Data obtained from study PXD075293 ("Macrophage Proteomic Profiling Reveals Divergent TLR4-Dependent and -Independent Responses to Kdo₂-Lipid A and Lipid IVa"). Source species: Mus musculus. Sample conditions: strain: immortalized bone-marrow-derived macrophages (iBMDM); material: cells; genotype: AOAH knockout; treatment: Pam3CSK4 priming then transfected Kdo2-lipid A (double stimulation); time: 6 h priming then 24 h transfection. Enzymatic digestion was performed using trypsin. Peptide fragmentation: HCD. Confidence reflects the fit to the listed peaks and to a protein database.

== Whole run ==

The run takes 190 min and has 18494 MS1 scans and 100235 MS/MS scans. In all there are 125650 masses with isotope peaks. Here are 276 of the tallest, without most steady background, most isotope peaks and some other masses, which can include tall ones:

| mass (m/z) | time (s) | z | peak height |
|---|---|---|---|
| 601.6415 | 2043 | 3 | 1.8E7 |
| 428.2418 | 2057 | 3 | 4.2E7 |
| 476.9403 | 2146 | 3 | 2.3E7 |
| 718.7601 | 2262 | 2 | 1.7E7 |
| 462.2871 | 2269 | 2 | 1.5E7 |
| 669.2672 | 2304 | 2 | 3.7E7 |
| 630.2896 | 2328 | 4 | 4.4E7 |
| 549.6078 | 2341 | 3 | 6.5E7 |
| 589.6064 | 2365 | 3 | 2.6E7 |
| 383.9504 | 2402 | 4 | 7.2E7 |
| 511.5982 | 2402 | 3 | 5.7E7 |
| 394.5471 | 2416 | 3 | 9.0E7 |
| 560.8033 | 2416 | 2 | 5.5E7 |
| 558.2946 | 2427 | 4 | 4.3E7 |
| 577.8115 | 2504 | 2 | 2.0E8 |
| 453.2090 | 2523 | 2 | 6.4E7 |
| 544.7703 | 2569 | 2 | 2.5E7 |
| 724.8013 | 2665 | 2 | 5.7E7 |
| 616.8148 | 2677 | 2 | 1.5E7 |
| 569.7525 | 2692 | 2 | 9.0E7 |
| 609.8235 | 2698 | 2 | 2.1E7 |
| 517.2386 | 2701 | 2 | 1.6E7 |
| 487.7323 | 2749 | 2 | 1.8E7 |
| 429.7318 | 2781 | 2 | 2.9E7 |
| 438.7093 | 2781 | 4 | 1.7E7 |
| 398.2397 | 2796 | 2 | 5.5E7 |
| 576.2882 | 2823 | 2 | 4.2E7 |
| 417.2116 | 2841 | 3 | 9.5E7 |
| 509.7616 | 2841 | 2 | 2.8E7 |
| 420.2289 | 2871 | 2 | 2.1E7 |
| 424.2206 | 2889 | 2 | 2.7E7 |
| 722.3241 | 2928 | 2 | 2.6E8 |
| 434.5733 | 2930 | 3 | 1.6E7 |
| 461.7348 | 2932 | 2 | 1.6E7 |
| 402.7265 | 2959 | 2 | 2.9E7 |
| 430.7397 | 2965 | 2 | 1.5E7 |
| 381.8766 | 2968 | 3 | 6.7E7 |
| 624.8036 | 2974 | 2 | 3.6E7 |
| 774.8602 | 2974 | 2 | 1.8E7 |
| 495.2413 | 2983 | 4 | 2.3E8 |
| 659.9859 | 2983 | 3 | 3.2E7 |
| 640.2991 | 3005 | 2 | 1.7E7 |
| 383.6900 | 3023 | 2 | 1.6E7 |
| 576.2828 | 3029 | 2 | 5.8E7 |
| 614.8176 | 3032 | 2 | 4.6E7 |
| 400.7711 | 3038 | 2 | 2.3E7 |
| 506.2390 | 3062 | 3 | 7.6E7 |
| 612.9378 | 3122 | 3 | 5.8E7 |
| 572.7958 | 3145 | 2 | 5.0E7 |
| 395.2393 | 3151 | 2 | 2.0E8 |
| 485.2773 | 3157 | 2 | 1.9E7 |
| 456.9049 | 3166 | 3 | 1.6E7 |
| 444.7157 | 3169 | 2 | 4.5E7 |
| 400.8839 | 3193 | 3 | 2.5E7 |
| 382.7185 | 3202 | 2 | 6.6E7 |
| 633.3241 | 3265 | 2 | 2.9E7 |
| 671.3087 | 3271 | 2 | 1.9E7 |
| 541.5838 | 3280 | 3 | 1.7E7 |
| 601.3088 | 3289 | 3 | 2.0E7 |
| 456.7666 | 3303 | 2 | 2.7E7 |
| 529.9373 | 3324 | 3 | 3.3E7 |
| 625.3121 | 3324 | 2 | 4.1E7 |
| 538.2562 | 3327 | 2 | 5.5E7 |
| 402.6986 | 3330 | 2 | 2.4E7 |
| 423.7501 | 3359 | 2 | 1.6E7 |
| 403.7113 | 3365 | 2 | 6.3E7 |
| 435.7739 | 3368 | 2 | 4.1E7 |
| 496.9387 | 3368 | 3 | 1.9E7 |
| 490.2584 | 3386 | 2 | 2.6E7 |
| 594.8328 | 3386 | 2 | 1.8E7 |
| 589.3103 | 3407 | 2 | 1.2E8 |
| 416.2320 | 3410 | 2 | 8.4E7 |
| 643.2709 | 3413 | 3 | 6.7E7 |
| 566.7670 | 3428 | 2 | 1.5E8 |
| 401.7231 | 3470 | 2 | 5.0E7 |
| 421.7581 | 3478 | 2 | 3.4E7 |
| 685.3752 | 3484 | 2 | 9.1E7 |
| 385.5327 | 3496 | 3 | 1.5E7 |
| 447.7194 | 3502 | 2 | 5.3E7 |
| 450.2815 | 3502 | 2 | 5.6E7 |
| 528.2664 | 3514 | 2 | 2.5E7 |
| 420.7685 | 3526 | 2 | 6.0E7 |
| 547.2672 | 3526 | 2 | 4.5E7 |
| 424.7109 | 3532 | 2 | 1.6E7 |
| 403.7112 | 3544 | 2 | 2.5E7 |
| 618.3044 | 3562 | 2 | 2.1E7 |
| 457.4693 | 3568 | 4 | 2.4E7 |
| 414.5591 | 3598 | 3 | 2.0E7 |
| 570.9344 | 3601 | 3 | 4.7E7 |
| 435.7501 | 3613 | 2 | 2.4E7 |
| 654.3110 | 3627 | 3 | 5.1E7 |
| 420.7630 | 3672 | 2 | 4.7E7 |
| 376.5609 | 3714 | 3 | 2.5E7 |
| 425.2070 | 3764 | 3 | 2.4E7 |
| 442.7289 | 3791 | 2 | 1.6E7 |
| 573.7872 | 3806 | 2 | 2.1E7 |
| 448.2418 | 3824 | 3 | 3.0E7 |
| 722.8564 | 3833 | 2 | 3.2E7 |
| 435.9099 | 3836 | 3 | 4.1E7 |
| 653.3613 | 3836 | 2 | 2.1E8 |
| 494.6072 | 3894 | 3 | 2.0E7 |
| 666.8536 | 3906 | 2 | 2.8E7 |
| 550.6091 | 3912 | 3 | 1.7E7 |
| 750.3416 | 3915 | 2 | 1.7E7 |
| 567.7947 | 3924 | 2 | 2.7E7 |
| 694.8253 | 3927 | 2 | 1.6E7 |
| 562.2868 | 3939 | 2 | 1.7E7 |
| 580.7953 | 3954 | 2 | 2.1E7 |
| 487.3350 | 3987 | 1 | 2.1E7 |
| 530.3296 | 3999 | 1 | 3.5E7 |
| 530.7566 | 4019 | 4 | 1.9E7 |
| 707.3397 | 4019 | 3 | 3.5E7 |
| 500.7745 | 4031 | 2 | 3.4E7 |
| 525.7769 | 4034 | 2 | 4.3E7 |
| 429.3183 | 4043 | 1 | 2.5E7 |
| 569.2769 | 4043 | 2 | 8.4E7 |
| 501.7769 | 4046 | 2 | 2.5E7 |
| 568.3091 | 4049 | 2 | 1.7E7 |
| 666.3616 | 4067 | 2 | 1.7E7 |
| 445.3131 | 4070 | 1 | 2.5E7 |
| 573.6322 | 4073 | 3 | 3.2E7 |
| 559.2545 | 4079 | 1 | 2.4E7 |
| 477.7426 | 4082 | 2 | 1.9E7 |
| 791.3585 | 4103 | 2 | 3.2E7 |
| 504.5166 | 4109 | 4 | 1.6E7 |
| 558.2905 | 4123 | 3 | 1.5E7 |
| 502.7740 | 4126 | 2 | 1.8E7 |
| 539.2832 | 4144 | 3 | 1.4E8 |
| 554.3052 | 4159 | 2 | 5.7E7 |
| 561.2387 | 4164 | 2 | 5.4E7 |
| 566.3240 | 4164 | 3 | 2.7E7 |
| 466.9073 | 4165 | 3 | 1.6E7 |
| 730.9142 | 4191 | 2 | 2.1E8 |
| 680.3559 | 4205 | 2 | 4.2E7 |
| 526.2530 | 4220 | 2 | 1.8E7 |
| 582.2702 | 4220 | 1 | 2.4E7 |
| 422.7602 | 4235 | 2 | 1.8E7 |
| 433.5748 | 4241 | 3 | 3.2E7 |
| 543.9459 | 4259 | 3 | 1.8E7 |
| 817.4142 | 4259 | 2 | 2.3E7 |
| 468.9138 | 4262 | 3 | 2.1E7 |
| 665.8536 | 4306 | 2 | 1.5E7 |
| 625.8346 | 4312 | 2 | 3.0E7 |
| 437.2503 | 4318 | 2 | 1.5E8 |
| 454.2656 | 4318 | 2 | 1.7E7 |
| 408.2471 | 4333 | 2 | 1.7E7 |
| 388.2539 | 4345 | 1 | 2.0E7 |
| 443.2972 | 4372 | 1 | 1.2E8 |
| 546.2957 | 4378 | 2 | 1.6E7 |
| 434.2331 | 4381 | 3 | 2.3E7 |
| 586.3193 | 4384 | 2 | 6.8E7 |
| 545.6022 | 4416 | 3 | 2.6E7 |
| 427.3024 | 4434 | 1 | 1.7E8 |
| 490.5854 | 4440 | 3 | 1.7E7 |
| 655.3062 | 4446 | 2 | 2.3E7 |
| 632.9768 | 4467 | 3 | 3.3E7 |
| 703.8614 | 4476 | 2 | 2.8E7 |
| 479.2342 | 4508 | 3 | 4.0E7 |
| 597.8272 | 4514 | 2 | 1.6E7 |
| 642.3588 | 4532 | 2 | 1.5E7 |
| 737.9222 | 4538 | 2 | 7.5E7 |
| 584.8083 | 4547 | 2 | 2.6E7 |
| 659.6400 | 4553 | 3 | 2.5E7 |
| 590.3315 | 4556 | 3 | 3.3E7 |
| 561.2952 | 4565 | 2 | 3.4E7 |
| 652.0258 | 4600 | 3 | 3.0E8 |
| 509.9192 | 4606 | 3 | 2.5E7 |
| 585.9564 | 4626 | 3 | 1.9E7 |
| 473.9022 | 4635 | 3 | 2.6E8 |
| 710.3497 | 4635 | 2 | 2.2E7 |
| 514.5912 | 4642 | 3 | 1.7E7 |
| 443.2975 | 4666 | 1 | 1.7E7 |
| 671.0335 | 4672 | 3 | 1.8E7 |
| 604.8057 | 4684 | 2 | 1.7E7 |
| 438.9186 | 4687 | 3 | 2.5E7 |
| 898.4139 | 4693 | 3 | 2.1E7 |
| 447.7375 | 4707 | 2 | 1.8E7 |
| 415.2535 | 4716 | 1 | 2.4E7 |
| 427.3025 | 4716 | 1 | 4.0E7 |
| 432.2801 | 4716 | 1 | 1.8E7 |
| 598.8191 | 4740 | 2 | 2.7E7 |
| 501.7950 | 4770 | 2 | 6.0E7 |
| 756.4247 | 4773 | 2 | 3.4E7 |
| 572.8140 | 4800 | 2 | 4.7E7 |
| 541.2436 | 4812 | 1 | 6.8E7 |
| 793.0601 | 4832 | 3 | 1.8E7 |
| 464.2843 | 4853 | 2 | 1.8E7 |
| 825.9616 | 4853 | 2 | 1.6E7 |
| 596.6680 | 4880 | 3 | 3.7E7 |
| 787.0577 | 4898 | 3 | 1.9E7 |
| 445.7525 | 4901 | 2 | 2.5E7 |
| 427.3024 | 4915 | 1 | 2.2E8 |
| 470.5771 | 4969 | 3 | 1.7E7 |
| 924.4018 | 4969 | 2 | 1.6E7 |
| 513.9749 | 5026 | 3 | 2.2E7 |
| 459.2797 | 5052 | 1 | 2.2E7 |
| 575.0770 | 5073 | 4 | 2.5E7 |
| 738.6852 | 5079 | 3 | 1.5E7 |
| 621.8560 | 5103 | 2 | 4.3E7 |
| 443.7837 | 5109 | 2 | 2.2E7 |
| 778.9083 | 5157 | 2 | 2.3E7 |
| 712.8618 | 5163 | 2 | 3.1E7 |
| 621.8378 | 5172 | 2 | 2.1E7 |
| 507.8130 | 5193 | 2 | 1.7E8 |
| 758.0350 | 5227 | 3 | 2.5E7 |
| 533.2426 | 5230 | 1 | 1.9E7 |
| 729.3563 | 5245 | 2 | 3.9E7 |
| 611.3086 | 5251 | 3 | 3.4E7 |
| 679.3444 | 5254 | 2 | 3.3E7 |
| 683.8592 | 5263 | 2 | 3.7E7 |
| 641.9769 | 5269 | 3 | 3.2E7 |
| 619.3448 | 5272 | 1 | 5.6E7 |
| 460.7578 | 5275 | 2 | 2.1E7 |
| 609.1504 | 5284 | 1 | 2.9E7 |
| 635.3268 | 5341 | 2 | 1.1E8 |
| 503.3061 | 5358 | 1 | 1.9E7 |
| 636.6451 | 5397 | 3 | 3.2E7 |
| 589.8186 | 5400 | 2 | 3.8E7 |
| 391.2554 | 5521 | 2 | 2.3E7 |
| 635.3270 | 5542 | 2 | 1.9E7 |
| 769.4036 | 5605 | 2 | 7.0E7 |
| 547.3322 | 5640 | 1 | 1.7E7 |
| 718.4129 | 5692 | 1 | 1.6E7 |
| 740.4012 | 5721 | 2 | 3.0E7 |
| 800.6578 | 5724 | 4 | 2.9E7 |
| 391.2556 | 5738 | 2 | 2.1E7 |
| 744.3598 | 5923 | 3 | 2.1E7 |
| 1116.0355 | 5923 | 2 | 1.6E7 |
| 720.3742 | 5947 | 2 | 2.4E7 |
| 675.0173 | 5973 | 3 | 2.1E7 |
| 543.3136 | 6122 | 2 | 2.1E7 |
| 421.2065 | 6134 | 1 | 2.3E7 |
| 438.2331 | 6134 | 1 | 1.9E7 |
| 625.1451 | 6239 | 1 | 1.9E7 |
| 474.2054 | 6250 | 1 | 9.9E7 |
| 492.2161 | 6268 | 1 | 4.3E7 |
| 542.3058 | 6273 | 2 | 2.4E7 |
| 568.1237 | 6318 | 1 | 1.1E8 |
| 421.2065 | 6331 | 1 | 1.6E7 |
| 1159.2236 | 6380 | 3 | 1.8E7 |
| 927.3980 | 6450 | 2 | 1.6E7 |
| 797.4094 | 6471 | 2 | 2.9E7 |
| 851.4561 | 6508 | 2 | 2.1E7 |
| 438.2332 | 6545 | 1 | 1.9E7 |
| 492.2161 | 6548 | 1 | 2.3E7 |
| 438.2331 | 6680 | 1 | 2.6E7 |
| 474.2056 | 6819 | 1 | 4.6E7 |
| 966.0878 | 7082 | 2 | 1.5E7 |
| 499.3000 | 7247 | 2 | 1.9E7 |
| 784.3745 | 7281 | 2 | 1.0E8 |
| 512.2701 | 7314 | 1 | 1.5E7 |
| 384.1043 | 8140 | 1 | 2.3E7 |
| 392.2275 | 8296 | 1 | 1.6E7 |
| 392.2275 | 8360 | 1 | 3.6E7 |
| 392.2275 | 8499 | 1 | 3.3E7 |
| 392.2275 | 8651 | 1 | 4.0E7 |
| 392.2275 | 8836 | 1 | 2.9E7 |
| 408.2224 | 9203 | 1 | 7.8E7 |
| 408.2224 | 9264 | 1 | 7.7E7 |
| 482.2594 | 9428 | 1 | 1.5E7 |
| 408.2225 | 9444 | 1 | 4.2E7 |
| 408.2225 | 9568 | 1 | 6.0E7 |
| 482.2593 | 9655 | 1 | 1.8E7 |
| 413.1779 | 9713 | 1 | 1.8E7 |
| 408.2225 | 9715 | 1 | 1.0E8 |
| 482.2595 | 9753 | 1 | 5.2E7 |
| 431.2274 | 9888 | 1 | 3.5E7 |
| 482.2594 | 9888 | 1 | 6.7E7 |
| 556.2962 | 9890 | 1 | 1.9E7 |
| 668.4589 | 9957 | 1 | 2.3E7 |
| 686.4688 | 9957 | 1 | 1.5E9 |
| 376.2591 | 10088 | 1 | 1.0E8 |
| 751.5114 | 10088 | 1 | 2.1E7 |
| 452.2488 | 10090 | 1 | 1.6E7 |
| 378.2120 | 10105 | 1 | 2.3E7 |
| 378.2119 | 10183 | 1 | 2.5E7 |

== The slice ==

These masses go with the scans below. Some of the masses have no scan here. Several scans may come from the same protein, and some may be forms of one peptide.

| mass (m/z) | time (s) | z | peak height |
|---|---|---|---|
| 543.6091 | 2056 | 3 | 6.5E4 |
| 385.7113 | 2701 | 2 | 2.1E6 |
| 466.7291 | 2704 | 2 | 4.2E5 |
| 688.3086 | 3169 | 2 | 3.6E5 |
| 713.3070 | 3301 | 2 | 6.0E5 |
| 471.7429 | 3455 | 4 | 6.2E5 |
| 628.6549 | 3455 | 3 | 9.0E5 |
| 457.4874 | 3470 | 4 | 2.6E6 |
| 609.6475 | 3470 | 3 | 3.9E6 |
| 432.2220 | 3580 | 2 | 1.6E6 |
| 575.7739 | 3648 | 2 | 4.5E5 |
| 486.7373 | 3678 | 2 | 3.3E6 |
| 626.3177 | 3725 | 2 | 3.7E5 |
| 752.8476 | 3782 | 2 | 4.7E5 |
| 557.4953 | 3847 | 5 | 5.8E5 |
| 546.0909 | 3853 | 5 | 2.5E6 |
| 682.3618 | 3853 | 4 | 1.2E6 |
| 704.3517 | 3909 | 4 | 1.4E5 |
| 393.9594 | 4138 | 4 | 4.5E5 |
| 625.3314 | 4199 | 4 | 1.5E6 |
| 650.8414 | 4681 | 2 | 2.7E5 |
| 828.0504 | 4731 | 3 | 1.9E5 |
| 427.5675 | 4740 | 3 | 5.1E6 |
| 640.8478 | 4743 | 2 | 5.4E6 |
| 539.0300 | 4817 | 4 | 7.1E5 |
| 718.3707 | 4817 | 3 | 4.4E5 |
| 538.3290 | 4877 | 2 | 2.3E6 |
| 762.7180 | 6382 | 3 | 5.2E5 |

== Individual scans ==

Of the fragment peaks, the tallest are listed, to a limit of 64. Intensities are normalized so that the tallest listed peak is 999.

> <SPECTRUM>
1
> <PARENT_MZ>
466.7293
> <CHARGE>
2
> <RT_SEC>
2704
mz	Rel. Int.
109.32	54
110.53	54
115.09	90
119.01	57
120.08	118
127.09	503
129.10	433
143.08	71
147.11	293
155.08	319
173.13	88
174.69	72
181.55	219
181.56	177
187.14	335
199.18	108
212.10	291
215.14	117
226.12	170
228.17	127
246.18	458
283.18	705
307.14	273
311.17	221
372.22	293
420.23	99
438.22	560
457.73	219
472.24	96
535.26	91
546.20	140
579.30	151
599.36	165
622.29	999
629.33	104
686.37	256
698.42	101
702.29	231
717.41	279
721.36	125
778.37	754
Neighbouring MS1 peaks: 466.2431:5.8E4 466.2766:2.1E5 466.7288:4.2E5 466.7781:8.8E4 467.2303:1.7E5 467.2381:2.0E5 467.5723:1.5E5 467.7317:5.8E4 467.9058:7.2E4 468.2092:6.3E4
Sequences that fit: {"GPGVSDIC(+57.02)K": "99%"}
Annotation: 622.29 [y5], 778.37 [y7], 283.18 [a4], 438.22 [y8++], 127.09 [a2], 129.10 [y1-H2O], 155.08 [b2], 147.11 [y1], 212.10 [b3], 307.14 [y2], 311.17 [b4], 457.73 [parent-H2O++], 721.36 [y6], 420.23 [y3], 535.26 [y4]

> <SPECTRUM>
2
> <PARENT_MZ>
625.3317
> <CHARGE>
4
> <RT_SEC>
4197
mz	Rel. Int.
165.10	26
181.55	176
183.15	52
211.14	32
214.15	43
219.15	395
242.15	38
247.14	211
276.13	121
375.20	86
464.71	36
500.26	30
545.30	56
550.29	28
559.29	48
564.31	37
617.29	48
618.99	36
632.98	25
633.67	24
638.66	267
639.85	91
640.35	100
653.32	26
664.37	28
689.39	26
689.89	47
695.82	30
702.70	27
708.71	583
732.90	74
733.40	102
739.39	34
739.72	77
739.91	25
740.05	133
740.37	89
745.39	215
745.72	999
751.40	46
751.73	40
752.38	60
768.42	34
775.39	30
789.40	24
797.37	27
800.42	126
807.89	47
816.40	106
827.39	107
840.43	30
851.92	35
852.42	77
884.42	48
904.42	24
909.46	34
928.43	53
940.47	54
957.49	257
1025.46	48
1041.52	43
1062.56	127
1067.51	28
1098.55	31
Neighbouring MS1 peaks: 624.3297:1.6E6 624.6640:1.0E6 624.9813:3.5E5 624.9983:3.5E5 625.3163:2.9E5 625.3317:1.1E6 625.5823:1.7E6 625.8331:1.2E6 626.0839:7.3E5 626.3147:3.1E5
Sequences that fit: {"VFQPLPHENK(+57.02)PLTLSSYQTNK": "45%", "VFQPLPHE(+57.02)NKPLTLSSYQTNK": "20%", "VFQPLPH(+57.02)ENKPLTLSSYQTNK": "5%", "none of these": "30%"}
Same sequence; the site is what is uncertain.
Annotation for the leading candidate: 708.71 [y18+++], 219.15 [a2], 638.66 [y16+++], 957.49 [y16++], 247.14 [b2], 1062.56 [y18++], 800.42 [y20+++], 276.13 [FQ internal], 827.39 [y7], 375.20 [b3], 940.47 [y8], 183.15 [PL-CO internal], 751.40 [y19+++], 1041.52 [y9], 211.14 [PL internal], 840.43 [y14++], 664.37 [b6-H2O], 653.32 [y5]

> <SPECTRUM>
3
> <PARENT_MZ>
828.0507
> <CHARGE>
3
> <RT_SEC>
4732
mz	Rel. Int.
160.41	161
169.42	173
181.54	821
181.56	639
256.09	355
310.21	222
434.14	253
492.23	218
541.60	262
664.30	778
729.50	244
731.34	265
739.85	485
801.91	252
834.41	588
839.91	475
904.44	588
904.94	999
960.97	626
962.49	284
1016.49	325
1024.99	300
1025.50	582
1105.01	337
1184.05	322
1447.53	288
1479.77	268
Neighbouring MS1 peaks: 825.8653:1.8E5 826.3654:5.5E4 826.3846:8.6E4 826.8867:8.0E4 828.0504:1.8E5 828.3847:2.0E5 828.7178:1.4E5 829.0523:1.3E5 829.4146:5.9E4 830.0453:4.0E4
Sequences that fit: {"DSAC(+57.02)QLESLKLENC(+57.02)GITAANC(+57.02)K": "90%"}
Annotation: 904.94 [y16++ iso1], 664.30 [y6], 960.97 [y17++], 904.44 [y16++], 834.41 [y8], 1025.50 [y18++ iso1], 739.85 [y13++], 839.91 [y15++], 256.09 [b3-H2O], 1105.01 [y19++], 1016.49 [y18-NH3++], 1184.05 [y21++], 1024.99 [y18++], 731.34 [y13-NH3++], 434.14 [b4], 492.23 [y4]

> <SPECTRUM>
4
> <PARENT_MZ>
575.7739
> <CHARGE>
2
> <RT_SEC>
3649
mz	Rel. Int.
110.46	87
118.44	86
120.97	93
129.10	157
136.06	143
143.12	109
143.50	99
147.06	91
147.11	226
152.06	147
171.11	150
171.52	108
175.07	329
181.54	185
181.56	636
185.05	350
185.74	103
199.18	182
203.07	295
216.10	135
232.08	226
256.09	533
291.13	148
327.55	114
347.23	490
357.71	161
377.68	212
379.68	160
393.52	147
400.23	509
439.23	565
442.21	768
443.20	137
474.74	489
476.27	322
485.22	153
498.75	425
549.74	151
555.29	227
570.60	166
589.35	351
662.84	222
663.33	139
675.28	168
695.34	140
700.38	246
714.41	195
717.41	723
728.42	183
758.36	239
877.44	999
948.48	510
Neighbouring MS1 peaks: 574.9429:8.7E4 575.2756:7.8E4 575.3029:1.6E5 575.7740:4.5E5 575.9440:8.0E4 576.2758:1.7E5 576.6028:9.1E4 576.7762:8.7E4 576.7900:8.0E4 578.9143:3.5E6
Sequences that fit: {"DSAC(+57.02)QLESLK": "99%"}
Annotation: 877.44 [y7], 717.41 [y6], 439.23 [y7++], 256.09 [b3-H2O], 948.48 [y8], 347.23 [y3], 474.74 [y8++], 589.35 [y5], 185.05 [b2-H2O], 175.07 [a2], 476.27 [y4], 203.07 [b2], 700.38 [y6-NH3], 232.08 [AC(+57.02) internal], 147.11 [y1], 675.28 [b6], 129.10 [y1-H2O]

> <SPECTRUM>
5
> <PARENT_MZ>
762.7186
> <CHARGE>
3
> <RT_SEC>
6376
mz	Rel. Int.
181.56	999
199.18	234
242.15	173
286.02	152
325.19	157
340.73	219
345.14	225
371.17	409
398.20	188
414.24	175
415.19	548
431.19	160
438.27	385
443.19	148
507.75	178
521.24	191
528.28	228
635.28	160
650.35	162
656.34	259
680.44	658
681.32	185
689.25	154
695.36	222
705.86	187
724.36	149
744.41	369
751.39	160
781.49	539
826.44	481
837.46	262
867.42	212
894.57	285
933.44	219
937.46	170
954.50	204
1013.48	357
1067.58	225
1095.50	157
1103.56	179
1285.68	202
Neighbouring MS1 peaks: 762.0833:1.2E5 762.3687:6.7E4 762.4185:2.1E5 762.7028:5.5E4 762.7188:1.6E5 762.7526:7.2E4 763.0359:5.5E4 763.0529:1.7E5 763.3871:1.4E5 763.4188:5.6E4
Sequences that fit: no confident match

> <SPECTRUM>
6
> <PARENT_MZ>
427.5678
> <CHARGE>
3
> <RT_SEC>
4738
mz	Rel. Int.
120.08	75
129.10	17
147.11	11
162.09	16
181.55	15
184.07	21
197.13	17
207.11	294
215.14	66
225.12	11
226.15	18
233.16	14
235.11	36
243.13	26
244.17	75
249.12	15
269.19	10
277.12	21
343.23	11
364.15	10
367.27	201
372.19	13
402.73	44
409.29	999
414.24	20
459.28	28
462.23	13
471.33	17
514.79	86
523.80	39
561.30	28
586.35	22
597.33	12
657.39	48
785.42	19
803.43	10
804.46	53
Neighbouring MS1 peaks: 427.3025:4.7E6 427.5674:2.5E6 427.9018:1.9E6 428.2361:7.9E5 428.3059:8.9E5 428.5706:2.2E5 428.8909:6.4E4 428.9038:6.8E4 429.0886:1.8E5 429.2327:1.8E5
Sequences that fit: {"SFELFADKVPK": "99%"}
Annotation: 207.11 [a2], 514.79 [y9-H2O++], 244.17 [y2], 120.08 [immonium F], 804.46 [y7], 657.39 [y6], 402.73 [y7++], 523.80 [y9++], 235.11 [b2], 459.28 [y8++], 586.35 [y5], 414.24 [ADKV internal], 226.15 [y2-H2O], 129.10 [y1-H2O], 471.33 [y4], 462.23 [FADK internal], 597.33 [y10++], 343.23 [y3], 147.11 [y1], 364.15 [b3]

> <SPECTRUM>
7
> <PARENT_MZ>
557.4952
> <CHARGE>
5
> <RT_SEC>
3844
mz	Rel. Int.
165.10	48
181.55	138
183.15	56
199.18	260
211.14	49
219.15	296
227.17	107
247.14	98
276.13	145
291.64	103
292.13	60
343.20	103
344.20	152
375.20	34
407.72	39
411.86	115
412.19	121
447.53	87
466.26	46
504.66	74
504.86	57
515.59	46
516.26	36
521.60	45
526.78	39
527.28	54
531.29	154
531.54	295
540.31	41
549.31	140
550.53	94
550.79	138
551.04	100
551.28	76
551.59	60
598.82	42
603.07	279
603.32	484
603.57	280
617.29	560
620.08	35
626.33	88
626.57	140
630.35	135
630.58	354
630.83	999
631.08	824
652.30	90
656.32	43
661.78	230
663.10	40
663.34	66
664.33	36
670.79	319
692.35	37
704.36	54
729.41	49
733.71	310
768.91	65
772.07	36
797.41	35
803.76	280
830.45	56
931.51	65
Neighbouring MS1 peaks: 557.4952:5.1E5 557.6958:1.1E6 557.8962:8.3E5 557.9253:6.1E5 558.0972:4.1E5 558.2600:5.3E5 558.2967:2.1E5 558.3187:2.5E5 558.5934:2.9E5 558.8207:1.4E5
Sequences that fit: {"VFQPLPHENKPLTLSSYQTNK(+57.02)ER": "20%", "VFQPLPHENKPLTLSSYQTNKE(+57.02)R": "10%", "none of these": "70%"}
Same sequence; the site is what is uncertain.
Annotation for the leading candidate: 603.32 [y4], 733.71 [y18+++], 219.15 [a2], 803.76 [y20+++], 247.14 [b2], 704.36 [y5], 407.72 [y6-H2O++], 692.35 [y11++], 797.41 [y13++], 375.20 [b3]

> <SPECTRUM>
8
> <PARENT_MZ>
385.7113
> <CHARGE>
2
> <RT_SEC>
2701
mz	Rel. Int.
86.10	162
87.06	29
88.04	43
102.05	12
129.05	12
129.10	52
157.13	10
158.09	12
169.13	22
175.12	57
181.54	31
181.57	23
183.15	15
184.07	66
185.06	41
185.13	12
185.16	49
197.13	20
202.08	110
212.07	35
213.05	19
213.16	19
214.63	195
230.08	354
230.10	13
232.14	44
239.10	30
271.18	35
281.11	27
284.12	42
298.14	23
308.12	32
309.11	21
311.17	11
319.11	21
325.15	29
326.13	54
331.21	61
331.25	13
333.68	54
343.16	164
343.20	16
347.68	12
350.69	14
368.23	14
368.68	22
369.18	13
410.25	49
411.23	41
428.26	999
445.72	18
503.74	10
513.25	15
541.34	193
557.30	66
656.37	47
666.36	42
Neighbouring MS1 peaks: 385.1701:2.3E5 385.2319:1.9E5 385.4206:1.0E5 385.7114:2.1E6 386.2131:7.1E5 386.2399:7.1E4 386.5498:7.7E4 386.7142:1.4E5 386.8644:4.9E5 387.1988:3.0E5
Sequences that fit: no reliable match

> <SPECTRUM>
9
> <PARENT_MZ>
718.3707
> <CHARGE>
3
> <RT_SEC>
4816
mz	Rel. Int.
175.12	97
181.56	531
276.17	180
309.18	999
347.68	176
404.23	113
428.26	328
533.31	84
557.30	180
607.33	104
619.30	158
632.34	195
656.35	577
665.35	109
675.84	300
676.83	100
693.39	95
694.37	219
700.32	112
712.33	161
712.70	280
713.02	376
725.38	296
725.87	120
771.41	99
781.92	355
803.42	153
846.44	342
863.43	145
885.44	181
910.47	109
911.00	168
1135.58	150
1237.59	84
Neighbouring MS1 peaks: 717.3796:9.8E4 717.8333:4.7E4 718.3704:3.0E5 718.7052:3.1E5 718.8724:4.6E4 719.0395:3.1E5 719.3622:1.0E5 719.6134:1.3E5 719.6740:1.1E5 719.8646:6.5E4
Sequences that fit: {"ADFKELVLSNNDLHEPGVR": "99%"}
Annotation: 656.35 [y17+++], 781.92 [y14++], 846.44 [y15++], 428.26 [y4], 675.84 [y12++], 725.38 [y13++], 712.70 [parent-NH3+++], 694.37 [y6], 557.30 [y5], 276.17 [FK internal], 347.68 [y6++], 619.30 [y11++], 803.42 [b7], 863.43 [b15++], 404.23 [y7++], 607.33 [y16+++], 175.12 [y1], 1237.59 [y11]

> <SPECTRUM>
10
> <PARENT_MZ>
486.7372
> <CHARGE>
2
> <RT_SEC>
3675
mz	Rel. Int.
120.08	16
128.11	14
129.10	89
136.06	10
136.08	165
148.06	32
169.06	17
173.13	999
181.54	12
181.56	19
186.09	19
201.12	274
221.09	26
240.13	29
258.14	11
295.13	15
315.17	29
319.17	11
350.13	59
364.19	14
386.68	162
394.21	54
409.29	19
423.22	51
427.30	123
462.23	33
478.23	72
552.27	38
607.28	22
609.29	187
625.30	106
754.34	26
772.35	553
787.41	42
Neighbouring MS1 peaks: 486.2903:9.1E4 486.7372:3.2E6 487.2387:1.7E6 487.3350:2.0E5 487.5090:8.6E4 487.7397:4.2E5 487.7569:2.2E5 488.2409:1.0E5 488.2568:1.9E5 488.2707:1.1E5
Sequences that fit: {"SIYGEKFE": "99%"}
Annotation: 173.13 [a2], 772.35 [y6], 201.12 [b2], 609.29 [y5], 136.08 [immonium Y], 386.68 [y6++], 478.23 [YGEK internal], 350.13 [YGE internal], 423.22 [y3], 552.27 [y4], 462.23 [GEKF internal], 148.06 [y1], 315.17 [GEK internal], 240.13 [EK-H2O internal], 754.34 [y6-H2O], 221.09 [YG internal], 120.08 [immonium F], 295.13 [y2], 364.19 [b3], 258.14 [EK internal]

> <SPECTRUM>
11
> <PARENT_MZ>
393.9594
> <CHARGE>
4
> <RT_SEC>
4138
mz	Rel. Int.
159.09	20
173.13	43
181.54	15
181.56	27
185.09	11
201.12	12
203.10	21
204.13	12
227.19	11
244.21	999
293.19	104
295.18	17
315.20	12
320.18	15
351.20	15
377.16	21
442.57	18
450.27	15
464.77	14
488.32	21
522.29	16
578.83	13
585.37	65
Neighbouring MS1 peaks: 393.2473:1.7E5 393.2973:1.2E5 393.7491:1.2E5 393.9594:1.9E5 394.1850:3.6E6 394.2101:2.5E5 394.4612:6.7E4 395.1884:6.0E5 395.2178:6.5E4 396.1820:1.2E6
Sequences that fit: {"TEWLDGK(+57.02)HVVFGK": "20%", "TEWLDGKH(+57.02)VVFGK": "15%", "none of these": "65%"}
Same sequence; the site is what is uncertain.
Annotation for the leading candidate: 203.10 [a2], 159.09 [immonium W], 522.29 [y9++], 450.27 [y4], 351.20 [y3], 464.77 [y8++], 578.83 [y10++], 204.13 [y2]

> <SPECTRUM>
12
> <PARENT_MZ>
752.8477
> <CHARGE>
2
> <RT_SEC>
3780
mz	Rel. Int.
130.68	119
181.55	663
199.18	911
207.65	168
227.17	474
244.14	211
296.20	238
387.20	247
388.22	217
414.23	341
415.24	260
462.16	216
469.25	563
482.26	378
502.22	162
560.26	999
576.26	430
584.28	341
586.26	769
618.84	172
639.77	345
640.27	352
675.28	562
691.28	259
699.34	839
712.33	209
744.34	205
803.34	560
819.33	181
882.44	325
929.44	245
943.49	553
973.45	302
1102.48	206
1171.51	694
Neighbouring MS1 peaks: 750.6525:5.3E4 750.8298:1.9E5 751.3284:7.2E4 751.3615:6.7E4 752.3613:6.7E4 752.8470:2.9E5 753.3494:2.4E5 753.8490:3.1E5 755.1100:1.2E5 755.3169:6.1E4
Sequences that fit: unassigned

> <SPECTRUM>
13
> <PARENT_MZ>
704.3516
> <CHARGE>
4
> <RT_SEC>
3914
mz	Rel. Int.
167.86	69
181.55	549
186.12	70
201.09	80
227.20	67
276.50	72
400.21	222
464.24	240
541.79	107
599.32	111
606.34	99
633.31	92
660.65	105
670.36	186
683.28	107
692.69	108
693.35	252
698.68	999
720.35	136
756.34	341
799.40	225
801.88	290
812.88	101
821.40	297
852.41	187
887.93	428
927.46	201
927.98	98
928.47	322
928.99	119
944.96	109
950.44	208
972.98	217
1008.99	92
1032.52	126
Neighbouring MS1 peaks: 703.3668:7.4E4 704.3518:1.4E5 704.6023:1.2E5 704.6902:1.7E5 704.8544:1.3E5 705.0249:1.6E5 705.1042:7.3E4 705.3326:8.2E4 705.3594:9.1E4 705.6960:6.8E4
Sequences that fit: {"RAAAASAAEAGIATPGTEGERDSDDALLK": "90%"}
Annotation: 887.93 [y17++], 801.88 [y15++], 464.24 [b11++], 799.40 [b9], 400.21 [b9++], 972.98 [y19++], 927.46 [b11], 852.41 [y16++], 670.36 [b8], 1032.52 [y9], 599.32 [b7]

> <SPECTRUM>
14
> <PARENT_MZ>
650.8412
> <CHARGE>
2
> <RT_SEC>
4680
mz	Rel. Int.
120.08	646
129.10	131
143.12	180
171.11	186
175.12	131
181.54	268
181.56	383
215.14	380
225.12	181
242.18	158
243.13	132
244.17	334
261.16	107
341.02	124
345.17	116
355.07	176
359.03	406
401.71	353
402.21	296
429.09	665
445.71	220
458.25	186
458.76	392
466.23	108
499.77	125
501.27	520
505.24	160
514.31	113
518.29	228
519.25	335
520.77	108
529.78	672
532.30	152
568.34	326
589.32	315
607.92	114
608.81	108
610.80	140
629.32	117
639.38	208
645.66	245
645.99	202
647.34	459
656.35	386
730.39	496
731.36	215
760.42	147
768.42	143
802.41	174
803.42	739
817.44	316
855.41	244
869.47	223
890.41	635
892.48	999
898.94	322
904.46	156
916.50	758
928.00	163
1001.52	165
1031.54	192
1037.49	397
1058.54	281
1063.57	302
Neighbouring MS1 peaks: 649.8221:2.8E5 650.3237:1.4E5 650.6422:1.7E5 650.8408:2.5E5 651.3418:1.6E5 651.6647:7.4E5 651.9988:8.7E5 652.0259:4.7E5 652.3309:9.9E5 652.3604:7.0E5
Sequences that fit: {"ELGPSGIETELR": "99%"}
Annotation: 529.78 [y10++], 501.27 [y9++], 647.34 [y5], 215.14 [a2], 817.44 [y7], 1058.54 [y10], 518.29 [y4], 225.12 [b2-H2O], 1001.52 [y9], 904.46 [y8], 760.42 [y6], 243.13 [b2], 175.12 [y1], 629.32 [y5-H2O], 466.23 [b5-H2O], 520.77 [y10-H2O++]
Likely also present: RPPSAFFLFC(+57.02)SENRPK (3+), giving 244.17 [y2], 514.31 [y4], 656.35 [b6], 730.39 [y6], 803.42 [b7], 890.41 [y7], 916.50 [b8], 1037.49 [y8], 1063.57 [b9]

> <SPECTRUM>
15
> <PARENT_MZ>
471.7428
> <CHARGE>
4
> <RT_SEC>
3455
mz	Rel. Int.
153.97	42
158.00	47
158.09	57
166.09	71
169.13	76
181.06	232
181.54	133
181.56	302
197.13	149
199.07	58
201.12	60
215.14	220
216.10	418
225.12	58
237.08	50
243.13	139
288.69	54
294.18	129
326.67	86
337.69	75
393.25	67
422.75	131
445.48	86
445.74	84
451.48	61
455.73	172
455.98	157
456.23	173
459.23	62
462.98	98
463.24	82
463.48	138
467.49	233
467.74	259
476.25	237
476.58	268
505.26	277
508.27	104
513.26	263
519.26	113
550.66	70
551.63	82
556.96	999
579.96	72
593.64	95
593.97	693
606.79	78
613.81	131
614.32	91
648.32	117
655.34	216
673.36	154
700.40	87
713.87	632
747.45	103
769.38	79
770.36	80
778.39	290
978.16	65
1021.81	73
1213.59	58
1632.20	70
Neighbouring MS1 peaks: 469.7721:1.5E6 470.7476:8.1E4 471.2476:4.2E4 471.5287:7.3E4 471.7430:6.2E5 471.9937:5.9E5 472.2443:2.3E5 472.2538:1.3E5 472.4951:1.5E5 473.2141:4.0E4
Sequences that fit: {"SQLESKENQK(+57.02)FDVFK": "30%", "SQLESK(+57.02)ENQKFDVFK": "25%", "SQLESKE(+57.02)NQKFDVFK": "15%", "none of these": "30%"}
Same sequence; the site is what is uncertain.
Annotation for the leading candidate: 556.96 [y13+++], 713.87 [y11++], 216.10 [b2], 778.39 [y12++], 476.58 [y11+++ iso1], 467.74 [parent-NH3++++ iso1], 476.25 [y11+++], 467.49 [parent-NH3++++], 215.14 [LE-CO internal], 655.34 [y5], 673.36 [b6], 197.13 [y3++], 243.13 [LE internal], 294.18 [y2], 519.26 [y12+++], 508.27 [y4], 769.38 [y12-H2O++], 606.79 [b10-NH3++], 579.96 [b14+++], 393.25 [y3], 199.07 [b2-NH3], 225.12 [LE-H2O internal]

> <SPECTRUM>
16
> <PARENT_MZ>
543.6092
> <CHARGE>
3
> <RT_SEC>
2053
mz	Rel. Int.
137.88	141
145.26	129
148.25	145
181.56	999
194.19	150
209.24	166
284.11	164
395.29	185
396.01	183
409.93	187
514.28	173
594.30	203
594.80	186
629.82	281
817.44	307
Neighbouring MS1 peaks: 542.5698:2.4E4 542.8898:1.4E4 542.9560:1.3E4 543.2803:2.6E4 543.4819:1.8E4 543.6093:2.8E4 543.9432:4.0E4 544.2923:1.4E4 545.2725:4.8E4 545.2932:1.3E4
Sequences that fit: {"EAAVAGPSEPGGKTETK": "60%", "none of these": "40%"}
Annotation: 817.44 [y8], 629.82 [y13++], 594.30 [y12++]

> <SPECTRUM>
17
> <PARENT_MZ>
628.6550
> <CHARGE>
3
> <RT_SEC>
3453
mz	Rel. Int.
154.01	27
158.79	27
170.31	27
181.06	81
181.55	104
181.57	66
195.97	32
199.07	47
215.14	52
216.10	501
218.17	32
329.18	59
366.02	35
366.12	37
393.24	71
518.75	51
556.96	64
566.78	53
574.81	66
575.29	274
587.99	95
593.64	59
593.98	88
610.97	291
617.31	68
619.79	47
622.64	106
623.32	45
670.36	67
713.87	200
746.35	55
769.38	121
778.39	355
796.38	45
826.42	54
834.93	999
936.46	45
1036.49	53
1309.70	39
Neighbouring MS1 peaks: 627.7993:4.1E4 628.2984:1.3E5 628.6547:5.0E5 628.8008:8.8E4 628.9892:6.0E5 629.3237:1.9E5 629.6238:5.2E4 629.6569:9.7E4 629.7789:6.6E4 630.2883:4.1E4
Sequences that fit: {"SQLESKENQK(+57.02)FDVFK": "15%", "SQLESK(+57.02)ENQKFDVFK": "15%", "SQLESKE(+57.02)NQKFDVFK": "5%", "SQLESKENQKFD(+57.02)VFK": "5%", "none of these": "60%"}
Same sequence; the site is what is uncertain.
Annotation for the leading candidate: 834.93 [y13++], 216.10 [b2], 778.39 [y12++], 575.29 [NQK(+57.02)F internal], 713.87 [y11++], 769.38 [y12-H2O++], 622.64 [parent-H2O+++], 393.24 [y3], 670.36 [y10++], 556.96 [y13+++], 329.18 [b3], 746.35 [b12++], 826.42 [y13-NH3++], 199.07 [b2-NH3]

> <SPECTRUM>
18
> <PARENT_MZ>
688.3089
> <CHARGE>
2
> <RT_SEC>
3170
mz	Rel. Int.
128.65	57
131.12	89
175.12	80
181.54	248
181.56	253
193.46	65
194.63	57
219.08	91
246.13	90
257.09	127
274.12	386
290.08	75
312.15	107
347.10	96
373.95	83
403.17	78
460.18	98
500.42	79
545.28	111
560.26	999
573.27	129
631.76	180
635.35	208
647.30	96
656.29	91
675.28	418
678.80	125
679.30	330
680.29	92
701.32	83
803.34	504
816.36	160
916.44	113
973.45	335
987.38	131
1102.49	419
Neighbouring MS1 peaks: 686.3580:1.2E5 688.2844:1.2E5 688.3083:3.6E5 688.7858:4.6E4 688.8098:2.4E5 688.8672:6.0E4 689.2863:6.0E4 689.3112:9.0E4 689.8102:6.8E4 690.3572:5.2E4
Sequences that fit: {"LC(+57.02)EGLQDPQC(+57.02)R": "99%"}
Annotation: 560.26 [y4], 803.34 [y6], 1102.49 [y9], 675.28 [y5], 274.12 [b2], 973.45 [y8], 679.30 [parent-H2O++], 631.76 [y10++], 816.36 [b7], 573.27 [b5], 916.44 [y7], 545.28 [a5], 460.18 [b4], 347.10 [C(+57.02)EG internal], 246.13 [a2], 701.32 [b6], 175.12 [y1], 403.17 [b3], 290.08 [C(+57.02)E internal]

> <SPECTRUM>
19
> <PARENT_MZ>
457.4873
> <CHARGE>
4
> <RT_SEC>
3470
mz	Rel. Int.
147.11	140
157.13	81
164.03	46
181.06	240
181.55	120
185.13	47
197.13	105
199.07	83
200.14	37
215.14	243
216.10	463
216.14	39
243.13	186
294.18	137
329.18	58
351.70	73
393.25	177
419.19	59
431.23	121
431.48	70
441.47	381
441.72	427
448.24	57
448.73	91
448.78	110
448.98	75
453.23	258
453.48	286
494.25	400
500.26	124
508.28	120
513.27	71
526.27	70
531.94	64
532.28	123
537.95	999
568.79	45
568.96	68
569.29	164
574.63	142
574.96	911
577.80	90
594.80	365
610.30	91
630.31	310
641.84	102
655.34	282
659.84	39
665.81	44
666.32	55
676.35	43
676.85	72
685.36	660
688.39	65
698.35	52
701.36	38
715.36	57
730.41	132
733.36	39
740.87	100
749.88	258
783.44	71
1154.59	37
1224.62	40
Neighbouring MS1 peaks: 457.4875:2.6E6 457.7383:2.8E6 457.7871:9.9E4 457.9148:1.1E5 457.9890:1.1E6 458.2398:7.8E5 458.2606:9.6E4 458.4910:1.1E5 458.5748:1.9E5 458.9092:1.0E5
Sequences that fit: {"SQLESKENQKFDVFK": "99%"}
Annotation: 537.95 [y13+++], 685.36 [y11++], 216.10 [b2], 453.48 [parent-NH3++++ iso1], 655.34 [y5], 453.23 [parent-NH3++++], 749.88 [y12++], 215.14 [LE-CO internal], 243.13 [LE internal], 393.25 [y3], 147.11 [y1], 294.18 [y2], 500.26 [y12+++], 508.28 [y4], 197.13 [y3++], 641.84 [y10++], 740.87 [y12-H2O++], 577.80 [y9++], 199.07 [b2-NH3], 676.85 [y11-NH3++], 783.44 [y6], 513.27 [y8++], 329.18 [b3], 568.79 [y9-H2O++], 676.35 [y11-H2O++], 216.14 [SK internal], 1154.59 [y9]

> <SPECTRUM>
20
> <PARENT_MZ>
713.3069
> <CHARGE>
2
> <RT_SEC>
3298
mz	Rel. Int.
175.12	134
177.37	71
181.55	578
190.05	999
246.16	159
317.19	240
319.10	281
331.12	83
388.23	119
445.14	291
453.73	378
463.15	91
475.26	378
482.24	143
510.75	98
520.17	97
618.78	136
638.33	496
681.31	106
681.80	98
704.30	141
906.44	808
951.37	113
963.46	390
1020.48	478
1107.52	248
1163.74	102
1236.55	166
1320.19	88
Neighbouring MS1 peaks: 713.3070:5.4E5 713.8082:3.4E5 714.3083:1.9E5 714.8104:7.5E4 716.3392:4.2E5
Sequences that fit: {"(+42.01)-M(+15.99)ESGGPGNYSAAAR": "99%"}
Annotation: 190.05 [b1], 906.44 [y9], 638.33 [y6], 1020.48 [y11], 963.46 [y10], 453.73 [y9++], 475.26 [y5], 445.14 [b4-H2O], 319.10 [b2], 1107.52 [y12], 317.19 [y3], 1236.55 [y13], 246.16 [y2], 482.24 [y10++], 704.30 [parent-H2O++], 618.78 [y13++], 175.12 [y1], 388.23 [y4], 681.31 [parent-CH4SO++], 510.75 [y11++], 520.17 [b5], 463.15 [b4], 331.12 [ESGG internal]

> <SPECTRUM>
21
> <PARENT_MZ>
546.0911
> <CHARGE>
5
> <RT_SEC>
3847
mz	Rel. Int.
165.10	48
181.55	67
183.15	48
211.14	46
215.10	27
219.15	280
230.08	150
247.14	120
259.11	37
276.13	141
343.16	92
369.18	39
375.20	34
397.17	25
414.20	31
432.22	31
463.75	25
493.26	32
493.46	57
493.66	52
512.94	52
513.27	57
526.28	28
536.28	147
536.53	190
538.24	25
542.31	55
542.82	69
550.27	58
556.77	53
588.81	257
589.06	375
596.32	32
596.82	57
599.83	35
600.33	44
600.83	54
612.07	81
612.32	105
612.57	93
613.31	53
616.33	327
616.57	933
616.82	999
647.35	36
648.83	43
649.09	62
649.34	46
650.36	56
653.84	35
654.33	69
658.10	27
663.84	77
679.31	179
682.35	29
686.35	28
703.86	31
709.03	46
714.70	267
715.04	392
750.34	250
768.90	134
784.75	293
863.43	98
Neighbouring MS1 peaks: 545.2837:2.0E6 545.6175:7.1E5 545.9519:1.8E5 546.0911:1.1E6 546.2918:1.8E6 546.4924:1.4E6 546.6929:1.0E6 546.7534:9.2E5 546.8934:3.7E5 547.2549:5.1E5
Sequences that fit: {"VFQPLPHENKPLTLSSYQTNKER": "90%"}
Annotation: 715.04 [y18+++ iso1], 784.75 [y20+++], 219.15 [a2], 714.70 [y18+++], 768.90 [y13++], 247.14 [b2], 663.84 [y11++], 513.27 [y13+++ iso1], 613.31 [y10++], 556.77 [y9++], 512.94 [y13+++], 647.35 [y5], 375.20 [b3], 682.35 [y17+++], 526.28 [y22^5]
Likely also present: DNLAEDIM(+15.99)R (2+), giving 230.08 [b2], 343.16 [b3], 414.20 [b4], 550.27 [y4], 679.31 [y5], 750.34 [y6], 863.43 [y7]

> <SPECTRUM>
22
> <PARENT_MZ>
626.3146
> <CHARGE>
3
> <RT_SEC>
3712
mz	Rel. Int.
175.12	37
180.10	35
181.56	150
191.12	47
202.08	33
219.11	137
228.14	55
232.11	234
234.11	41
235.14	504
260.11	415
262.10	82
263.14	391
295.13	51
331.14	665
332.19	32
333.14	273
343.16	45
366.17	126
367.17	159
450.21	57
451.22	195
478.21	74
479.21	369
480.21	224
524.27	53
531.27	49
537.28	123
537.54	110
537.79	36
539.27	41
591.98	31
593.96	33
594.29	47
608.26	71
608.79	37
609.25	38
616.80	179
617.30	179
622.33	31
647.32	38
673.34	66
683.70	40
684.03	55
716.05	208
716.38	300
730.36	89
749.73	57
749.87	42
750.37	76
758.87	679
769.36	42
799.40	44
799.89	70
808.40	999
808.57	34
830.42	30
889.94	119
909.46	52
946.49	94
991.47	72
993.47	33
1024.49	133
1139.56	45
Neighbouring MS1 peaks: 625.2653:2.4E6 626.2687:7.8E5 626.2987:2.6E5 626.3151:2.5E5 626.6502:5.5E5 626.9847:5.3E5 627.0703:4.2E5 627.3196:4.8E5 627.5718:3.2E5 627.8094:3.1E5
Sequences that fit: unidentified

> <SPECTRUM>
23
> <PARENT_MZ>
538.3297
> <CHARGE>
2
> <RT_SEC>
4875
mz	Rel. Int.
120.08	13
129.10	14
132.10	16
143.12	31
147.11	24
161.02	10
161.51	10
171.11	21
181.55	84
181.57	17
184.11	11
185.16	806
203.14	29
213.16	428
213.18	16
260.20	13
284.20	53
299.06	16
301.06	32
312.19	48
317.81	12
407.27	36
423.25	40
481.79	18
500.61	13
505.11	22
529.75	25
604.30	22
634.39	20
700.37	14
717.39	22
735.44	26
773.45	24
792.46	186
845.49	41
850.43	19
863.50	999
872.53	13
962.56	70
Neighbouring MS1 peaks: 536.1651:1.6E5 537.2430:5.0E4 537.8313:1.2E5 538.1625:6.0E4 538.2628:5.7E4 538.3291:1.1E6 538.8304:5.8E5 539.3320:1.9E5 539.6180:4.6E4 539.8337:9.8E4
Sequences that fit: {"IVAGTNLFIK": "99%"}
Annotation: 863.50 [y8], 185.16 [a2], 213.16 [b2], 792.46 [y7], 962.56 [y9], 284.20 [b3], 845.49 [y8-H2O], 423.25 [y8-H2O++], 407.27 [y3], 143.12 [VA-CO internal], 735.44 [y6], 147.11 [y1], 171.11 [VA internal], 634.39 [y5], 481.79 [y9++], 129.10 [y1-H2O], 260.20 [y2], 120.08 [immonium F]

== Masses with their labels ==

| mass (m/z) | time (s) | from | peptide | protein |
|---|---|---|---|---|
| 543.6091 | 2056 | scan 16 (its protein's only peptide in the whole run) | EAAVAGPSEPGGKTETK (uncertain) | Gpatch8, if the peptide is right (rests on one peptide) |
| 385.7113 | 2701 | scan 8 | not assigned | - |
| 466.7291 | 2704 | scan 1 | GPGVSDIC(+57.02)K | Psap |
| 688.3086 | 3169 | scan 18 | LC(+57.02)EGLQDPQC(+57.02)R | Rnh1 |
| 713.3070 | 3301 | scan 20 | (+42.01)-M(+15.99)ESGGPGNYSAAAR | Rnpep |
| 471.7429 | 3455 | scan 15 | SQLESKENQK(+57.02)FDVFK (only a guess) | Cstb, if the peptide is right |
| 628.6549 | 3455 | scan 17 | SQLESKENQK(+57.02)FDVFK (only a guess) | Cstb, if the peptide is right |
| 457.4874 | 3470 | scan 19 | SQLESKENQKFDVFK | Cstb |
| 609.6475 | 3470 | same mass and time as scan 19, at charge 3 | SQLESKENQKFDVFK | Cstb |
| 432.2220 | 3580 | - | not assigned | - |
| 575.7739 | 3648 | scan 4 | DSAC(+57.02)QLESLK | Rnh1 |
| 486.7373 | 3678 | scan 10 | SIYGEKFE | Ppia (or a close relative) |
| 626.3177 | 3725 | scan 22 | not assigned | - |
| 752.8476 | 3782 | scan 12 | not assigned | - |
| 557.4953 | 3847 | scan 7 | VFQPLPHENKPLTLSSYQTNK(+57.02)ER (only a guess) | Cstb, if the peptide is right |
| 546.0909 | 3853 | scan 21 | VFQPLPHENKPLTLSSYQTNKER | Cstb |
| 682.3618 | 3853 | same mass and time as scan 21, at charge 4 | VFQPLPHENKPLTLSSYQTNKER | Cstb |
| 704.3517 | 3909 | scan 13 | RAAAASAAEAGIATPGTEGERDSDDALLK | a variant or close relative of Psmd4 |
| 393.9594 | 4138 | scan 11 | TEWLDGK(+57.02)HVVFGK (only a guess) | Ppia, if the peptide is right |
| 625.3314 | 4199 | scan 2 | VFQPLPHENK(+57.02)PLTLSSYQTNK (only a guess) | Cstb, if the peptide is right |
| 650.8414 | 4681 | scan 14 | ELGPSGIETELR | Wdr36 |
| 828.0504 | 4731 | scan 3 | DSAC(+57.02)QLESLKLENC(+57.02)GITAANC(+57.02)K | Rnh1 |
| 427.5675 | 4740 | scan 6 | SFELFADKVPK | Ppia |
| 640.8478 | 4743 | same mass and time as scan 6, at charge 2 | SFELFADKVPK | Ppia |
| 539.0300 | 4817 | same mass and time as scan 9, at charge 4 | ADFKELVLSNNDLHEPGVR | Rnh1 |
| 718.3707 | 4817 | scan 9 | ADFKELVLSNNDLHEPGVR | Rnh1 |
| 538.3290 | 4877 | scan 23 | IVAGTNLFIK | Cstb |
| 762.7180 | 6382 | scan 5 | not assigned | - |

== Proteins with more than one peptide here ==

- Scans 3, 4, 9 and 18: 4 peptides of Ribonuclease inhibitor (Rnh1, Q91VI7). These scans cover residues 128-138, 165-183 and 191-212 of its 456 residues.
- Scans 6 and 10: 2 peptides of Peptidyl-prolyl cis-trans isomerase A (Ppia, P17742). These scans cover residues 21-31 and 77-84 of its 164 residues. 1 of the peptides could also come from a close relative. Scan 11 may belong here too.
- Scans 19, 21 and 23: 3 peptides of Cystatin-B (Cstb, Q62426). These scans cover residues 25-39, 47-56 and 69-91 of its 98 residues. Scans 2, 7, 15 and 17 may belong here too.